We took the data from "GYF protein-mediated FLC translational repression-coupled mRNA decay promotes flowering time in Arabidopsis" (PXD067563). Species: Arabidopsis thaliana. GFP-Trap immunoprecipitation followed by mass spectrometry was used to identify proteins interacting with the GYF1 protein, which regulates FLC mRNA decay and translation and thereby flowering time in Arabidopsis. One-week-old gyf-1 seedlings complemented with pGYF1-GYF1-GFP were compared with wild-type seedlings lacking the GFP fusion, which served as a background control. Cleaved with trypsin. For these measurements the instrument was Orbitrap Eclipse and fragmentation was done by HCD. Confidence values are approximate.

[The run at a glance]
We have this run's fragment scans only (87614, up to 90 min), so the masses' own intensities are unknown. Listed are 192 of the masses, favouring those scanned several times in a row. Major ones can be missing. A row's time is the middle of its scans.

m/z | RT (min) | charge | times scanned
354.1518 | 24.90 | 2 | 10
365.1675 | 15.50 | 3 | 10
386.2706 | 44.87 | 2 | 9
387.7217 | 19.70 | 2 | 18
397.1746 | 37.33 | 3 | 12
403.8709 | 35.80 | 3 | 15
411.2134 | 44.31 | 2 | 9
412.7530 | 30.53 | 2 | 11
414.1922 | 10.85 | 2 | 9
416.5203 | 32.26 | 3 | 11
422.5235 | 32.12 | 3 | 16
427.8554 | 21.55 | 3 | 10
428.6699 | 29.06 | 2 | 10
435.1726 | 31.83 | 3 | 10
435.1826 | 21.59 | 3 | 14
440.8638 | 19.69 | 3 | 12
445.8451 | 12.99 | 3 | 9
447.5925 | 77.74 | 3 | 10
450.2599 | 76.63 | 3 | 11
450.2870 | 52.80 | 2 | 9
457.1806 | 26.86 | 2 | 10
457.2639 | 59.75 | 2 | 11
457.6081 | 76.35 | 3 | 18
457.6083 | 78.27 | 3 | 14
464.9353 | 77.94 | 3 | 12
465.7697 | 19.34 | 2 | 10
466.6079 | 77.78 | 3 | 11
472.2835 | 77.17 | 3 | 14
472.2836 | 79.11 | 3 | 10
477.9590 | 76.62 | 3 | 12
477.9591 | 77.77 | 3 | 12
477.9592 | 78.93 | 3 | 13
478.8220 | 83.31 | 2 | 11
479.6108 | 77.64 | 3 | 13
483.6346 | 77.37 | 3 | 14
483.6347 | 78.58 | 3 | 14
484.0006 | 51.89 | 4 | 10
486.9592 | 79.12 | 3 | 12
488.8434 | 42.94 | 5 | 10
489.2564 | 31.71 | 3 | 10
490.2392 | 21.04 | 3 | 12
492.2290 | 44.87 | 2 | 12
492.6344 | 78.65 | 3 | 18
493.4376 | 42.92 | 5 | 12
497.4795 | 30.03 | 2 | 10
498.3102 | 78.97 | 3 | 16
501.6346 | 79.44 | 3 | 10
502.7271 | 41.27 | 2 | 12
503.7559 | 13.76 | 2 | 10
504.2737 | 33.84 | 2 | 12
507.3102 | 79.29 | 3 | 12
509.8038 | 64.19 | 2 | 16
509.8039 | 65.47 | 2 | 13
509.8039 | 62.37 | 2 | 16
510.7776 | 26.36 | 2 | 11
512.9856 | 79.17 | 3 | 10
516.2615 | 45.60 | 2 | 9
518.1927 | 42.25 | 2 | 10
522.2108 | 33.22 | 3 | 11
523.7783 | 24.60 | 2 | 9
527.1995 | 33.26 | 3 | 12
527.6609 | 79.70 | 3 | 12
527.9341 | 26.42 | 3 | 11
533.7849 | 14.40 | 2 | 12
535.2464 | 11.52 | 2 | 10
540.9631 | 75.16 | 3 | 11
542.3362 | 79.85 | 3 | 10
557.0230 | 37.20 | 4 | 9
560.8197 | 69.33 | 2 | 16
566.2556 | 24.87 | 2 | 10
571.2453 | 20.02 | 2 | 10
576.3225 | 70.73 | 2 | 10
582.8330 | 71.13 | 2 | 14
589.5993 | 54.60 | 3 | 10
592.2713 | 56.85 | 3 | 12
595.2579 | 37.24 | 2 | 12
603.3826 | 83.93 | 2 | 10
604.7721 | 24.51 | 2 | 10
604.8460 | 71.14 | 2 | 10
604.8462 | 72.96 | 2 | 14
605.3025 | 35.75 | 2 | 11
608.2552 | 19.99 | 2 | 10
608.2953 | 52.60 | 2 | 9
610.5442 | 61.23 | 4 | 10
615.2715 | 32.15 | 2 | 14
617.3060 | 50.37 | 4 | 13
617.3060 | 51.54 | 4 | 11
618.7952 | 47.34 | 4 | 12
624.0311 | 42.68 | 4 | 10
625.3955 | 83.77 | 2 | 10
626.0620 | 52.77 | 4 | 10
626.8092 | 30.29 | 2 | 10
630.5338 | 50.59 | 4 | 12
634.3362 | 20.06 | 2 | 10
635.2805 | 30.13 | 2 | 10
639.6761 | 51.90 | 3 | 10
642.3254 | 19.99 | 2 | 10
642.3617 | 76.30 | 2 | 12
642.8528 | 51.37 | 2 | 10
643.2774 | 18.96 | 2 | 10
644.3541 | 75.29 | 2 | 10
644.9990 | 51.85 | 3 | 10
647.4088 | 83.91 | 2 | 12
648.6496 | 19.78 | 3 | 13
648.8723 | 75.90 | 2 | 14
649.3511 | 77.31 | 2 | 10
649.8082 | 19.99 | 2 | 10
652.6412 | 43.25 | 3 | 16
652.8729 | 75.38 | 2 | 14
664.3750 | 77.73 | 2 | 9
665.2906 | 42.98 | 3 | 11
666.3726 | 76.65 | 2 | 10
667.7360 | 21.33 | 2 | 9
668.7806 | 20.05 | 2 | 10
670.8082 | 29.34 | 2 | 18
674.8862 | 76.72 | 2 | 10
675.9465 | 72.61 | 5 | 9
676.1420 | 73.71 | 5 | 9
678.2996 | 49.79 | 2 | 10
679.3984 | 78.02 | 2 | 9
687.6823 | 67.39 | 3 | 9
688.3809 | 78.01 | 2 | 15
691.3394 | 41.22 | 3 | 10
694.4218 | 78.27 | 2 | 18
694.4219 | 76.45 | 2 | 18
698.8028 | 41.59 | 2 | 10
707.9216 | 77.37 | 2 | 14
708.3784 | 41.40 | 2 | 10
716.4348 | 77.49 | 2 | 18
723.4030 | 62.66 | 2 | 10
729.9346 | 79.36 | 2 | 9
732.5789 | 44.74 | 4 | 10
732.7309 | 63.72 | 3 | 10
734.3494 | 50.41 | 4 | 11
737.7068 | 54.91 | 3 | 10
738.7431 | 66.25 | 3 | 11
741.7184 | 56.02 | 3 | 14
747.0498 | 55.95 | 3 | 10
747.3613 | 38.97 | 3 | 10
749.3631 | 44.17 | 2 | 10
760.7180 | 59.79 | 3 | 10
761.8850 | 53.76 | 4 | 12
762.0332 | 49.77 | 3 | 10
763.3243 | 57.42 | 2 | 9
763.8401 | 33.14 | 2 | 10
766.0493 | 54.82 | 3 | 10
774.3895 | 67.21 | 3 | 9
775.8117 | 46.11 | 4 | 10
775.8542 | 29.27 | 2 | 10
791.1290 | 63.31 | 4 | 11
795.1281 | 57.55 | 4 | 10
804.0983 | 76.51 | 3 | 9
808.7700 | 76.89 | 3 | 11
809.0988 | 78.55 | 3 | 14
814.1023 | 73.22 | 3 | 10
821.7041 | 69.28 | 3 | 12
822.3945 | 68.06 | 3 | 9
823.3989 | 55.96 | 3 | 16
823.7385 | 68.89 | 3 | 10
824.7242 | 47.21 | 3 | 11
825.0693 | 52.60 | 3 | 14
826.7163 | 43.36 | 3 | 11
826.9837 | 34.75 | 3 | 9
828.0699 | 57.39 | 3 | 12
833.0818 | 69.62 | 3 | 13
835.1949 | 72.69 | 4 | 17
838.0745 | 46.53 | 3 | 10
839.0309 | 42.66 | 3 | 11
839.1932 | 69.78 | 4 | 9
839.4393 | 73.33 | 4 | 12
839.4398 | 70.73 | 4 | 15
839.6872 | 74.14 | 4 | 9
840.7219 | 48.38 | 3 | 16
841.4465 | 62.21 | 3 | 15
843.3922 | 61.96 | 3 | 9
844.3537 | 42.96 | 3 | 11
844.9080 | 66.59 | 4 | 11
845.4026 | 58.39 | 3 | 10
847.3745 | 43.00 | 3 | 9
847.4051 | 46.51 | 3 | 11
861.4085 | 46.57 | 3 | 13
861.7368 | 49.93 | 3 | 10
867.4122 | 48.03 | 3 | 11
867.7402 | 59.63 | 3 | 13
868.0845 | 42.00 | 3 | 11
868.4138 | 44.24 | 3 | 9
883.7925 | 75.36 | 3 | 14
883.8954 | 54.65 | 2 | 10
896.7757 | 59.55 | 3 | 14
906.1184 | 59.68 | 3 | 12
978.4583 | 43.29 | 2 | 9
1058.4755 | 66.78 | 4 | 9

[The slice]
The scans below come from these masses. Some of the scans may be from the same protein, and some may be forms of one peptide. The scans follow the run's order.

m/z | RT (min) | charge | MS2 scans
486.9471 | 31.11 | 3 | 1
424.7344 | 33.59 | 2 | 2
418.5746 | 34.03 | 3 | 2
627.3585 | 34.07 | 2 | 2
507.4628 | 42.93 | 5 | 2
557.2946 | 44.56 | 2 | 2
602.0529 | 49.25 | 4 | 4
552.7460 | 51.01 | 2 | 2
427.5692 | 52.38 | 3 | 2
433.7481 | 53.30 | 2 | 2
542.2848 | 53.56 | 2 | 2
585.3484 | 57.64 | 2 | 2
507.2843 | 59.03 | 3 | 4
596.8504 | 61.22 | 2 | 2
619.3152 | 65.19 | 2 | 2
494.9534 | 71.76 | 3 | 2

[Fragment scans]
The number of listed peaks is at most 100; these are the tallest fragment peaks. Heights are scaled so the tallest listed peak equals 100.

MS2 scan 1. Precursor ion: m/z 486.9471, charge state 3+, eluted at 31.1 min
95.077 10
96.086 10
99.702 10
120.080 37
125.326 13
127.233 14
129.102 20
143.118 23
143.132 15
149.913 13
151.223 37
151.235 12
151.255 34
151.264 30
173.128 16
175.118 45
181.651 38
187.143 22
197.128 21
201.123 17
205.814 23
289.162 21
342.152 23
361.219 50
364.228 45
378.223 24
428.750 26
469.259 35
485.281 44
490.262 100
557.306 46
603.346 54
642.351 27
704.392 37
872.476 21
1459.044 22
Identified fragments: y1 (175.118) | y3 (361.219) | b6++ (378.223) | b7++ (428.750) | y4 (490.262) | y5 (603.346) | b5 (642.351) | y6 (704.392)
Ranking: {"KIRDEITIEVSR": "99%"}
From: Bifunctional protein FolD 4, chloroplastic (FOLD4, O65271)

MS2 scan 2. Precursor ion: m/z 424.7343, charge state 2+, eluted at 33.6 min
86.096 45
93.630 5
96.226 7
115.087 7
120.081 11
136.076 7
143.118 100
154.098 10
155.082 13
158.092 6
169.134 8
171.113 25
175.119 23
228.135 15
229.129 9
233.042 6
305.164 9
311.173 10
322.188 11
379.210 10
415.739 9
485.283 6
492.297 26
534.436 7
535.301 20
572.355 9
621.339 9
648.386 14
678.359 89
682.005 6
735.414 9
Identified fragments: L/I immonium (86.096) | F immonium (120.081) | a2 (143.118) | y1-NH3 (158.092) | b2 (171.113) | y1 (175.119) | b3 (228.135) | y2-NH3 (305.164) | y5++ (311.173) | y2 (322.188) | y3 (379.210) | y4 (492.297) | y5 (621.339) | y6 (678.359)
Ranking: {"AVGELGFR": "99%"}
From: Leucine aminopeptidase (LKHA4, Q9FY49)

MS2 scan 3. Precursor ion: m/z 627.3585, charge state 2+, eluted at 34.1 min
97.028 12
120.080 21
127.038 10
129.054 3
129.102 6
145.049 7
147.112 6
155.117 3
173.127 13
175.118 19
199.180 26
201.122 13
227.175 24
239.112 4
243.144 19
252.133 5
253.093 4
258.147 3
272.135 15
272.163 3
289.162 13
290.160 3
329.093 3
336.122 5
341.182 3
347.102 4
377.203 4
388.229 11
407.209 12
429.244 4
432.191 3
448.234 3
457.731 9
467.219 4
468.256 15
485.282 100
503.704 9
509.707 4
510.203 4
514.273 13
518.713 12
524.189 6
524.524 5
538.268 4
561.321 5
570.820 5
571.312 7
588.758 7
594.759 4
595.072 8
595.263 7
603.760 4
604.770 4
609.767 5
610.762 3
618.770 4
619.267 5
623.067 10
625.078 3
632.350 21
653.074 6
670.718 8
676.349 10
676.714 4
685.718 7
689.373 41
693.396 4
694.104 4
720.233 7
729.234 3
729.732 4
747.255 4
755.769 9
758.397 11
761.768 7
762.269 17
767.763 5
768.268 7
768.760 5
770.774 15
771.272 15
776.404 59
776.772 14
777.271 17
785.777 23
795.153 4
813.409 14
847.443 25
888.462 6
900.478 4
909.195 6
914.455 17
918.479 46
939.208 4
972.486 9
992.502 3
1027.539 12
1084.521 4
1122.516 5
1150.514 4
Identified fragments: y1-H2O (129.102) | y1 (147.112) | a2 (199.180) | b2 (227.175) | y2-H2O (258.147) | y3 (377.203) | y7++ (407.209) | y4 (448.234) | y8++ (457.731) | y9++ (514.273) | y5 (561.321) | y10++ (570.820) | y6 (676.349) | b6 (693.396) | y7 (813.409) | y8 (914.455) | y9 (1027.539)
Ranking: {"LLLTHDIATEK": "99%"}
From: Pyruvate dehydrogenase E1 component subunit alpha-2, mitochondrial (IAR4, Q8H1Y0)

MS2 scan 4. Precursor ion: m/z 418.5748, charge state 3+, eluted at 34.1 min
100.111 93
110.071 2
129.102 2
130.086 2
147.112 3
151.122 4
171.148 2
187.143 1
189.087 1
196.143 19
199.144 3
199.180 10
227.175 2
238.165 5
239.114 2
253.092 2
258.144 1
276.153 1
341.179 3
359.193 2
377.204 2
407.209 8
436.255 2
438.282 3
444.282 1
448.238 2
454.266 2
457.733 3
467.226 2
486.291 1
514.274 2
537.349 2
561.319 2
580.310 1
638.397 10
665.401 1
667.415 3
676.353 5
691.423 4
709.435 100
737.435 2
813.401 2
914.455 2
Same neutral mass as scan 3, in a different charge state and at about the same time. The peaks in common include that scan's y4, y5, y6, y7, y7++, y8, y8++ and y9++.
Identified fragments: H immonium (110.071) | y1-H2O (129.102) | y1-NH3 (130.086) | y1 (147.112) | a2 (199.180) | b2 (227.175) | y2-H2O (258.144) | y2 (276.153) | y3-H2O (359.193) | y3 (377.204) | y7++ (407.209) | y4 (448.238) | y8++ (457.733) | y9++ (514.274) | y5 (561.319) | y6 (676.353) | y7 (813.401) | y8 (914.455)
Ranking: {"LLLTHDIATEK": "99%"}
From: Pyruvate dehydrogenase E1 component subunit alpha-2, mitochondrial (IAR4, Q8H1Y0)

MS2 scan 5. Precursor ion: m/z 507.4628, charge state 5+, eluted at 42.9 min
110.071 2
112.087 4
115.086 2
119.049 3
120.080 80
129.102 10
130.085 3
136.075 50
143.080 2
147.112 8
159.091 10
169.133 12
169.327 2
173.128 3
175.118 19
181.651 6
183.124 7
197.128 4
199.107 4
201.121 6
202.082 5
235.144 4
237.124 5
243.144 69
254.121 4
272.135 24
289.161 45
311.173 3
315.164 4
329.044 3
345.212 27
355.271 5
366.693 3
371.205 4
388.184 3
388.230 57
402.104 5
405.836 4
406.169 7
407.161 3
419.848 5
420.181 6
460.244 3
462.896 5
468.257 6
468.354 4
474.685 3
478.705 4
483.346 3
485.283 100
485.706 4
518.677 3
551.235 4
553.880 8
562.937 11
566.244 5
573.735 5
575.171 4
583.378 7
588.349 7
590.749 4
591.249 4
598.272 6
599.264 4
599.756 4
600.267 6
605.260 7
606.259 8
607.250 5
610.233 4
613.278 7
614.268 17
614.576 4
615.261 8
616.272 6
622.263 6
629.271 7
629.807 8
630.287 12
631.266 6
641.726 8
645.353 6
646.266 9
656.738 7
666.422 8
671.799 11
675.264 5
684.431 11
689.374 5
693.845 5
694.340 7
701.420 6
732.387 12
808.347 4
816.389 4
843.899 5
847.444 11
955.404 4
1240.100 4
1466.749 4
Identified fragments: H immonium (110.071) | F immonium (120.080) | y1-H2O (129.102) | y1-NH3 (130.085) | Y immonium (136.075) | y1 (147.112) | W immonium (159.091) | b3-H2O++ (169.133) | y3 (345.212) | b3 (355.271) | y7++ (366.693) | internal-SGKD (388.184) | y4 (460.244) | y15+++ (462.896) | b4 (468.354) | y18+++ (562.937) | b5 (583.378) | y13++ (629.807) | y6 (645.353) | b6-H2O (666.422) | b6 (684.431) | y15++ (693.845) | y7 (732.387) | y18++ (843.899)
Ranking: {"KIIIDTYGGWGAHGGGAFSGKDPTK": "99%"}
From: S-adenosylmethionine synthase 3 (METK3, Q9SJL8) (or a close relative)

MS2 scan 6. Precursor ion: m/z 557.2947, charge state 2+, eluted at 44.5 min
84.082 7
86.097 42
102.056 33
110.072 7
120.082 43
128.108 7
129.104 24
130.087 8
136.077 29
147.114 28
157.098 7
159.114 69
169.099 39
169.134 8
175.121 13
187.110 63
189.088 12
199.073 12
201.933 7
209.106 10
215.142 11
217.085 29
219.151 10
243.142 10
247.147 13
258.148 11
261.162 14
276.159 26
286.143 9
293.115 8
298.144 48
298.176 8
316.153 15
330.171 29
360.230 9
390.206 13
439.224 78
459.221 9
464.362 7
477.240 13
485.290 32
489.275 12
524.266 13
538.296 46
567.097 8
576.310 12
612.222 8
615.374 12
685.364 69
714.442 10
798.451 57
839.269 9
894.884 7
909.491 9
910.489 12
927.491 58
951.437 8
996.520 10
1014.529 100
Identified fragments: K-NH3 immonium (84.082) | L/I immonium (86.097) | E immonium (102.056) | F immonium (120.082) | y1-H2O (129.104) | y1-NH3 (130.087) | Y immonium (136.077) | y1 (147.114) | a2 (159.114) | b2-H2O (169.099) | b2 (187.110) | internal-SE-CO (189.088) | internal-SE-H2O (199.073) | internal-SE (217.085) | internal-FV-CO (219.151) | internal-FV (247.147) | y2-H2O (258.148) | internal-LF (261.162) | y2 (276.159) | internal-YE (293.115) | b3-H2O (298.144) | b3 (316.153) | internal-SEL (330.171) | internal-LFV (360.230) | internal-ELF (390.206) | y3 (439.224) | internal-SELF (477.240) | internal-ELFV (489.275) | y4 (538.296) | b5 (576.310) | y5 (685.364) | y6 (798.451) | y7-H2O (909.491) | y7 (927.491) | y8-H2O (996.520) | y8 (1014.529)
Ranking: {"VSELFVYEK": "99%"}
From: Putative elongation factor TypA-like SVR3, chloroplastic (SVR3, F4K410)

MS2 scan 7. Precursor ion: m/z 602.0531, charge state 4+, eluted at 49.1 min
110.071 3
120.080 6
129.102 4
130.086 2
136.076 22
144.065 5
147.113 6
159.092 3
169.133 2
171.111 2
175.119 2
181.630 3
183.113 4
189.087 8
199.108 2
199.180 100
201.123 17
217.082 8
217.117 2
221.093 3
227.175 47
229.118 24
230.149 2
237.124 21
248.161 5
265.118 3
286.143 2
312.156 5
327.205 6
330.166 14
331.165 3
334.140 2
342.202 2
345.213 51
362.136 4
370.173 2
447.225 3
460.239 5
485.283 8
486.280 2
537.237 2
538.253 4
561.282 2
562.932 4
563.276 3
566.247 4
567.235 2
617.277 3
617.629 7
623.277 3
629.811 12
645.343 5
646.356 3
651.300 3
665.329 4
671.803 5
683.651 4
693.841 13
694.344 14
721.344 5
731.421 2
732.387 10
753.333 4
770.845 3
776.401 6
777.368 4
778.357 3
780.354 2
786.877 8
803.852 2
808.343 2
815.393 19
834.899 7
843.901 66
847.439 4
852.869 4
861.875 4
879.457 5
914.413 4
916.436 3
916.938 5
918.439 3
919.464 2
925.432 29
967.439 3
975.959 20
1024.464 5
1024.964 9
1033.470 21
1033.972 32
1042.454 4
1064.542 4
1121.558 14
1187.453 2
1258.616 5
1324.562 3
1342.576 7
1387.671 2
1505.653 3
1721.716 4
Relative to scan 5, the neutral mass is about 128.09 Da lighter. The peaks in common include scan 5's y1, y3, y4, y7, y13++, y15++, y18++ and y18+++. Moved by the same mass: that scan's b3 to 227.175 (b2 here).
Identified fragments: H immonium (110.071) | F immonium (120.080) | y1-H2O (129.102) | y1-NH3 (130.086) | Y immonium (136.076) | y1 (147.113) | W immonium (159.092) | internal-PT-CO (171.111) | internal-DT-CO (189.087) | internal-PT (199.108) | a2 (199.180) | internal-ID-CO (201.123) | internal-DT (217.082) | internal-YG (221.093) | b2 (227.175) | internal-ID (229.118) | y2-H2O (230.149) | internal-TY-CO (237.124) | y2 (248.161) | internal-TY (265.118) | internal-IDT-H2O (312.156) | y3-H2O (327.205) | internal-IDT (330.166) | internal-IID (342.202) | y3 (345.213) | y4 (460.239) | y12++ (561.282) | y18+++ (562.932) | y13++ (629.811) | y14++ (665.329) | y15++ (693.841) | y15++ 13C (694.344) | y7 (732.387) | y16++ (786.877) | y17++ (815.393) | y18-H2O++ (834.899) | y18++ (843.901) | y8 (879.457) | y19-H2O++ (916.436) | y19-H2O++ 13C (916.938) | y19++ (925.432) | y20-NH3++ (967.439) | y20++ (975.959) | y21-H2O++ (1024.464) | y21-NH3++ (1024.964) | y21++ (1033.470) | y21++ 13C (1033.972) | y11 (1064.542) | y12 (1121.558) | y13 (1258.616)
Ranking: {"IIIDTYGGWGAHGGGAFSGKDPTK": "99%"}
From: S-adenosylmethionine synthase 3 (METK3, Q9SJL8) (or a close relative)

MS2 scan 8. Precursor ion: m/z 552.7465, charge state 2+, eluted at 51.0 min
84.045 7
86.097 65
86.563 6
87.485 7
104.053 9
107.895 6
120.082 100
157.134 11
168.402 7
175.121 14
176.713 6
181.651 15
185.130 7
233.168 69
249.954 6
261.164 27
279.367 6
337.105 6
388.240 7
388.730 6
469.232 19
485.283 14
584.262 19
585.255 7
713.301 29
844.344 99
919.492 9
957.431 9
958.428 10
Identified fragments: E-H2O immonium (84.045) | L/I immonium (86.097) | M immonium (104.053) | F immonium (120.082) | y1 (175.121) | a2 (233.168) | b2 (261.164) | y3 (469.232) | y4 (584.262) | y5 (713.301) | y6 (844.344) | y7 (957.431) | y7 13C (958.428)
Ranking: {"FLMEDMYR": "99%"}
From: Pyrophosphate--fructose 6-phosphate 1-phosphotransferase subunit alpha 2 (PFP-ALPHA2, Q9C9K3)

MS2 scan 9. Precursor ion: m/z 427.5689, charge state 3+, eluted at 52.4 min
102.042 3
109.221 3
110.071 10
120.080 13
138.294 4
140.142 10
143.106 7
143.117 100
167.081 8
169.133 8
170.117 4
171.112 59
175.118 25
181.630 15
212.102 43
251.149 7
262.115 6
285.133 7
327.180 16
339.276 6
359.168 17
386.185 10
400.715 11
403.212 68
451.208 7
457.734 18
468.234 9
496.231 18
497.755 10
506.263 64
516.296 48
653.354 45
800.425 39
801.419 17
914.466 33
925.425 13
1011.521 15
Identified fragments: H immonium (110.071) | F immonium (120.080) | a2 (143.117) | b2 (171.112) | y1 (175.118) | internal-PN (212.102) | internal-HL (251.149) | internal-FH (285.133) | y5++ (327.180) | internal-PNF (359.168) | y3-NH3 (386.185) | y6++ (400.715) | y3 (403.212) | y7++ (457.734) | internal-PNFH (496.231) | y8-NH3++ (497.755) | y8++ (506.263) | y4 (516.296) | y5 (653.354) | y6 (800.425) | y7 (914.466) | y8 (1011.521)
Ranking: {"AVVPNFHLPMR": "99%"}
From: 4-hydroxy-tetrahydrodipicolinate synthase 2, chloroplastic (DHDPS2, Q9FVC8) (or a close relative)

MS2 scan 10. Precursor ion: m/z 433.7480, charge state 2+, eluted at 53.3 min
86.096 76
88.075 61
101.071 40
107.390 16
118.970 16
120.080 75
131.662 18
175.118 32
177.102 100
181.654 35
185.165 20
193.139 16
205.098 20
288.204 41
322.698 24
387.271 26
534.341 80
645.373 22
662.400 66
Identified fragments: L/I immonium (86.096) | Q immonium (101.071) | F immonium (120.080) | y1 (175.118) | a2 (177.102) | b2 (205.098) | y2 (288.204) | y3 (387.271) | y4 (534.341) | y5-NH3 (645.373) | y5 (662.400)
Ranking: {"GFQFVLR": "99%"}
From: Leucine aminopeptidase (LKHA4, Q9FY49)

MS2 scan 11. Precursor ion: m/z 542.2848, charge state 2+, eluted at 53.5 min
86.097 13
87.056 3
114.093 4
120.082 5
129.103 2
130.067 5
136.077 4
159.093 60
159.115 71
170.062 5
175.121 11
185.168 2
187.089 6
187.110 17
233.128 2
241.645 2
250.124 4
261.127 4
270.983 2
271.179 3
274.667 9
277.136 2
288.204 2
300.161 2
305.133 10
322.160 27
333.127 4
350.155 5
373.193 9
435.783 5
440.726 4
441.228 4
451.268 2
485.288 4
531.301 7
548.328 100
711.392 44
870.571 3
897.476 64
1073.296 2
Identified fragments: L/I immonium (86.097) | Y immonium (136.077) | W immonium (159.093) | a2 (159.115) | y1 (175.121) | b2 (187.110) | internal-YP (261.127) | y2-NH3 (271.179) | y4++ (274.667) | y2 (288.204) | internal-WY-CO (322.160) | internal-WY (350.155) | b3 (373.193) | y6-NH3++ (440.726) | y3 (451.268) | y4-NH3 (531.301) | y4 (548.328) | y5 (711.392) | y6 (897.476)
Ranking: {"SVWYPYIR": "99%"}
From: COP9 signalosome complex subunit 3 (AT9943_LOCUS19111, A0A7G2FEI6)

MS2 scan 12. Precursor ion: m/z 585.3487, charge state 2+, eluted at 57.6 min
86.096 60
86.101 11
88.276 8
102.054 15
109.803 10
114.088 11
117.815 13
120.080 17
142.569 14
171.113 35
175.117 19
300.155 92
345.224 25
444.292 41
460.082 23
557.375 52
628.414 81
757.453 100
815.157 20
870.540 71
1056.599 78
Identified fragments: L/I immonium (86.096) | E immonium (102.054) | b2 (171.113) | y1 (175.117) | b3 (300.155) | y3 (345.224) | y4 (444.292) | y5 (557.375) | y6 (628.414) | y7 (757.453) | y8 (870.540) | y10 (1056.599)
Ranking: {"IGELEALVVAR": "99%"}
From: COP9 signalosome complex subunit 3 (AT9943_LOCUS19111, A0A7G2FEI6)

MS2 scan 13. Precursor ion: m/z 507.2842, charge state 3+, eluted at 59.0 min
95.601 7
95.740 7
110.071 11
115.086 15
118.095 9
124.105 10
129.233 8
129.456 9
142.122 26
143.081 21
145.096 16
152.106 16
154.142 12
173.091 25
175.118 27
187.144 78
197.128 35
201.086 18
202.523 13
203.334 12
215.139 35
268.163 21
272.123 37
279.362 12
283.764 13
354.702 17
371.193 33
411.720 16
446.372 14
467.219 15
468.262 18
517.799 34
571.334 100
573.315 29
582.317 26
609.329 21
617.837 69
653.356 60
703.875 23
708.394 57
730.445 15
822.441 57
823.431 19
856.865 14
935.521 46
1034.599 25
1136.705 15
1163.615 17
Identified fragments: H immonium (110.071) | internal-AA-CO (115.086) | internal-AA (143.081) | internal-TA-CO (145.096) | internal-TA (173.091) | y1 (175.118) | a2 (187.144) | b2-H2O (197.128) | internal-AE (201.086) | b2 (215.139) | b3-H2O (268.163) | internal-AAE (272.123) | y5++ (354.702) | internal-AAEV (371.193) | y6++ (411.720) | y7++ (468.262) | y8++ (517.799) | y4 (571.334) | y9-H2O++ (573.315) | y9++ (582.317) | y10-NH3++ (609.329) | y10++ (617.837) | y11++ (653.356) | y12++ (703.875) | y5 (708.394) | y6 (822.441) | y7 (935.521) | y8 (1034.599) | y9 (1163.615)
Ranking: {"LTAAEVLNHPWIR": "99%"}
From: Calcium-dependent protein kinase 3 (CPK3, Q42479)

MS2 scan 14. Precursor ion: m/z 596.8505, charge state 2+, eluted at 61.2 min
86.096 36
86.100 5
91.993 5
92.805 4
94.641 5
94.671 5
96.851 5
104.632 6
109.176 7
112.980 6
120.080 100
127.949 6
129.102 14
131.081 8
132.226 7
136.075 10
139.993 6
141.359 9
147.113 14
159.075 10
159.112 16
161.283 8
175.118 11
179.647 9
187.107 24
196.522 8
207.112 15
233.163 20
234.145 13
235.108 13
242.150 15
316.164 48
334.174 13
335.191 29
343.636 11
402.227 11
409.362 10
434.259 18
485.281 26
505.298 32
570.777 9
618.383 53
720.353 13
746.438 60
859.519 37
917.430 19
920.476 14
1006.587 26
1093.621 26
Identified fragments: L/I immonium (86.096) | F immonium (120.080) | y1-H2O (129.102) | y1 (147.113) | a2 (159.112) | b2 (187.107) | internal-SF-CO (207.112) | y2 (234.145) | internal-SF (235.108) | internal-LQ (242.150) | b3-H2O (316.164) | b3 (334.174) | y3 (335.191) | y4 (434.259) | y5 (505.298) | y6 (618.383) | y7 (746.438) | y8 (859.519) | y9 (1006.587) | y10 (1093.621)
Ranking: {"VSFLQLAVTSK": "99%"}
From: Leucine aminopeptidase (LKHA4, Q9FY49)

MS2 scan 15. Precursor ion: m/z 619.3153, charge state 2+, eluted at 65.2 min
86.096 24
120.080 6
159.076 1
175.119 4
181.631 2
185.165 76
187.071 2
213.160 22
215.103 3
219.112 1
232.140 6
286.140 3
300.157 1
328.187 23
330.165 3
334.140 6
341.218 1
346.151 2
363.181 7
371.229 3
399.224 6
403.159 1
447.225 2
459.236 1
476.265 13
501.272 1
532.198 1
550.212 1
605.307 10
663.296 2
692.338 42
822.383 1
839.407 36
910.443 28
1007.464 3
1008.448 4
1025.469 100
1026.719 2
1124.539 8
Identified fragments: L/I immonium (86.096) | F immonium (120.080) | internal-DA-CO (159.076) | y1 (175.119) | a2 (185.165) | internal-DA (187.071) | b2 (213.160) | internal-VD (215.103) | internal-AF (219.112) | y2 (232.140) | internal-VDA (286.140) | b3 (328.187) | internal-SEL (330.165) | internal-DAF (334.140) | y3-NH3 (346.151) | y3 (363.181) | a4 (371.229) | b4 (399.224) | y4-NH3 (459.236) | y4 (476.265) | y5 (605.307) | y6 (692.338) | y7-NH3 (822.383) | y7 (839.407) | y8 (910.443) | y9-H2O (1007.464) | y9-NH3 (1008.448) | y9 (1025.469) | y10 (1124.539)
Ranking: {"LVDAFSELMGR": "99%"}
From: Pyruvate dehydrogenase E1 component subunit alpha-2, mitochondrial (IAR4, Q8H1Y0)

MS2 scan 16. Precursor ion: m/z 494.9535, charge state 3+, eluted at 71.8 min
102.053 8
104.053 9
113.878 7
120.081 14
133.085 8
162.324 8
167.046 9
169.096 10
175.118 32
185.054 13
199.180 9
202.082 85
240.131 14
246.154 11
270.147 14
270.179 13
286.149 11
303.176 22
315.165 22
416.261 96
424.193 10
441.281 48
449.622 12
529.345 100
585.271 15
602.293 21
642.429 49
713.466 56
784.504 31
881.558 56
Identified fragments: M immonium (104.053) | internal-PA (169.096) | y1 (175.118) | b2-NH3 (185.054) | b2 (202.082) | internal-IVG (270.179) | y2-NH3 (286.149) | y2 (303.176) | b3 (315.165) | y3 (416.261) | y8++ (441.281) | y4 (529.345) | b6-NH3 (585.271) | b6 (602.293) | y5 (642.429) | y6 (713.466) | y7 (784.504) | y8 (881.558)
Ranking: {"SNIVGMPAALLLQR": "99%"}
From: Bifunctional protein FolD 4, chloroplastic (FOLD4, O65271)

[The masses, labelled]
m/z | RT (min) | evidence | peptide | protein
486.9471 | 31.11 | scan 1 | KIRDEITIEVSR | FOLD4
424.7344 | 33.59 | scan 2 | AVGELGFR | LKHA4
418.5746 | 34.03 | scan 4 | LLLTHDIATEK | IAR4
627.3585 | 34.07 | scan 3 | LLLTHDIATEK | IAR4
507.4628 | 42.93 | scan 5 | KIIIDTYGGWGAHGGGAFSGKDPTK | METK3 (or a close relative)
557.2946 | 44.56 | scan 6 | VSELFVYEK | SVR3
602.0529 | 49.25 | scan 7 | IIIDTYGGWGAHGGGAFSGKDPTK | METK3 (or a close relative)
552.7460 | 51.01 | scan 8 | FLMEDMYR | PFP-ALPHA2
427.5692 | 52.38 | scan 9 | AVVPNFHLPMR | DHDPS2 (or a close relative)
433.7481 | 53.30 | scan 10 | GFQFVLR | LKHA4
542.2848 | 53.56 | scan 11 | SVWYPYIR | COP9 signalosome complex subunit 3 (A0A7G2FEI6)
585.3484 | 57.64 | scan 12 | IGELEALVVAR | COP9 signalosome complex subunit 3 (A0A7G2FEI6)
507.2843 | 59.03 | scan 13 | LTAAEVLNHPWIR | CPK3
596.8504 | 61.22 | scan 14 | VSFLQLAVTSK | LKHA4
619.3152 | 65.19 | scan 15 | LVDAFSELMGR | IAR4
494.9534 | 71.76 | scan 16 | SNIVGMPAALLLQR | FOLD4

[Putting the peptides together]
- Scans 1 and 16: 2 peptides of Bifunctional protein FolD 4, chloroplastic (FOLD4, O65271). These scans cover residues 80-91 and 236-249 of its 360 residues.
- Scans 2, 10 and 14: 3 peptides of Leucine aminopeptidase (LKHA4, Q9FY49). These scans cover residues 216-223, 400-406 and 539-549 of its 616 residues.
- Scans 3, 4 and 15: 2 peptides of Pyruvate dehydrogenase E1 component subunit alpha-2, mitochondrial (IAR4, Q8H1Y0). These scans cover residues 133-143 and 326-336 of its 393 residues.
- Scans 5 and 7: 2 peptides of S-adenosylmethionine synthase 3 (METK3, Q9SJL8). These scans cover residues 253-277 of its 390 residues. Each could also come from a close relative.
- Scans 11 and 12: 2 peptides of COP9 signalosome complex subunit 3 (AT9943_LOCUS19111, A0A7G2FEI6). These scans cover residues 272-282 and 583-590 of its 921 residues.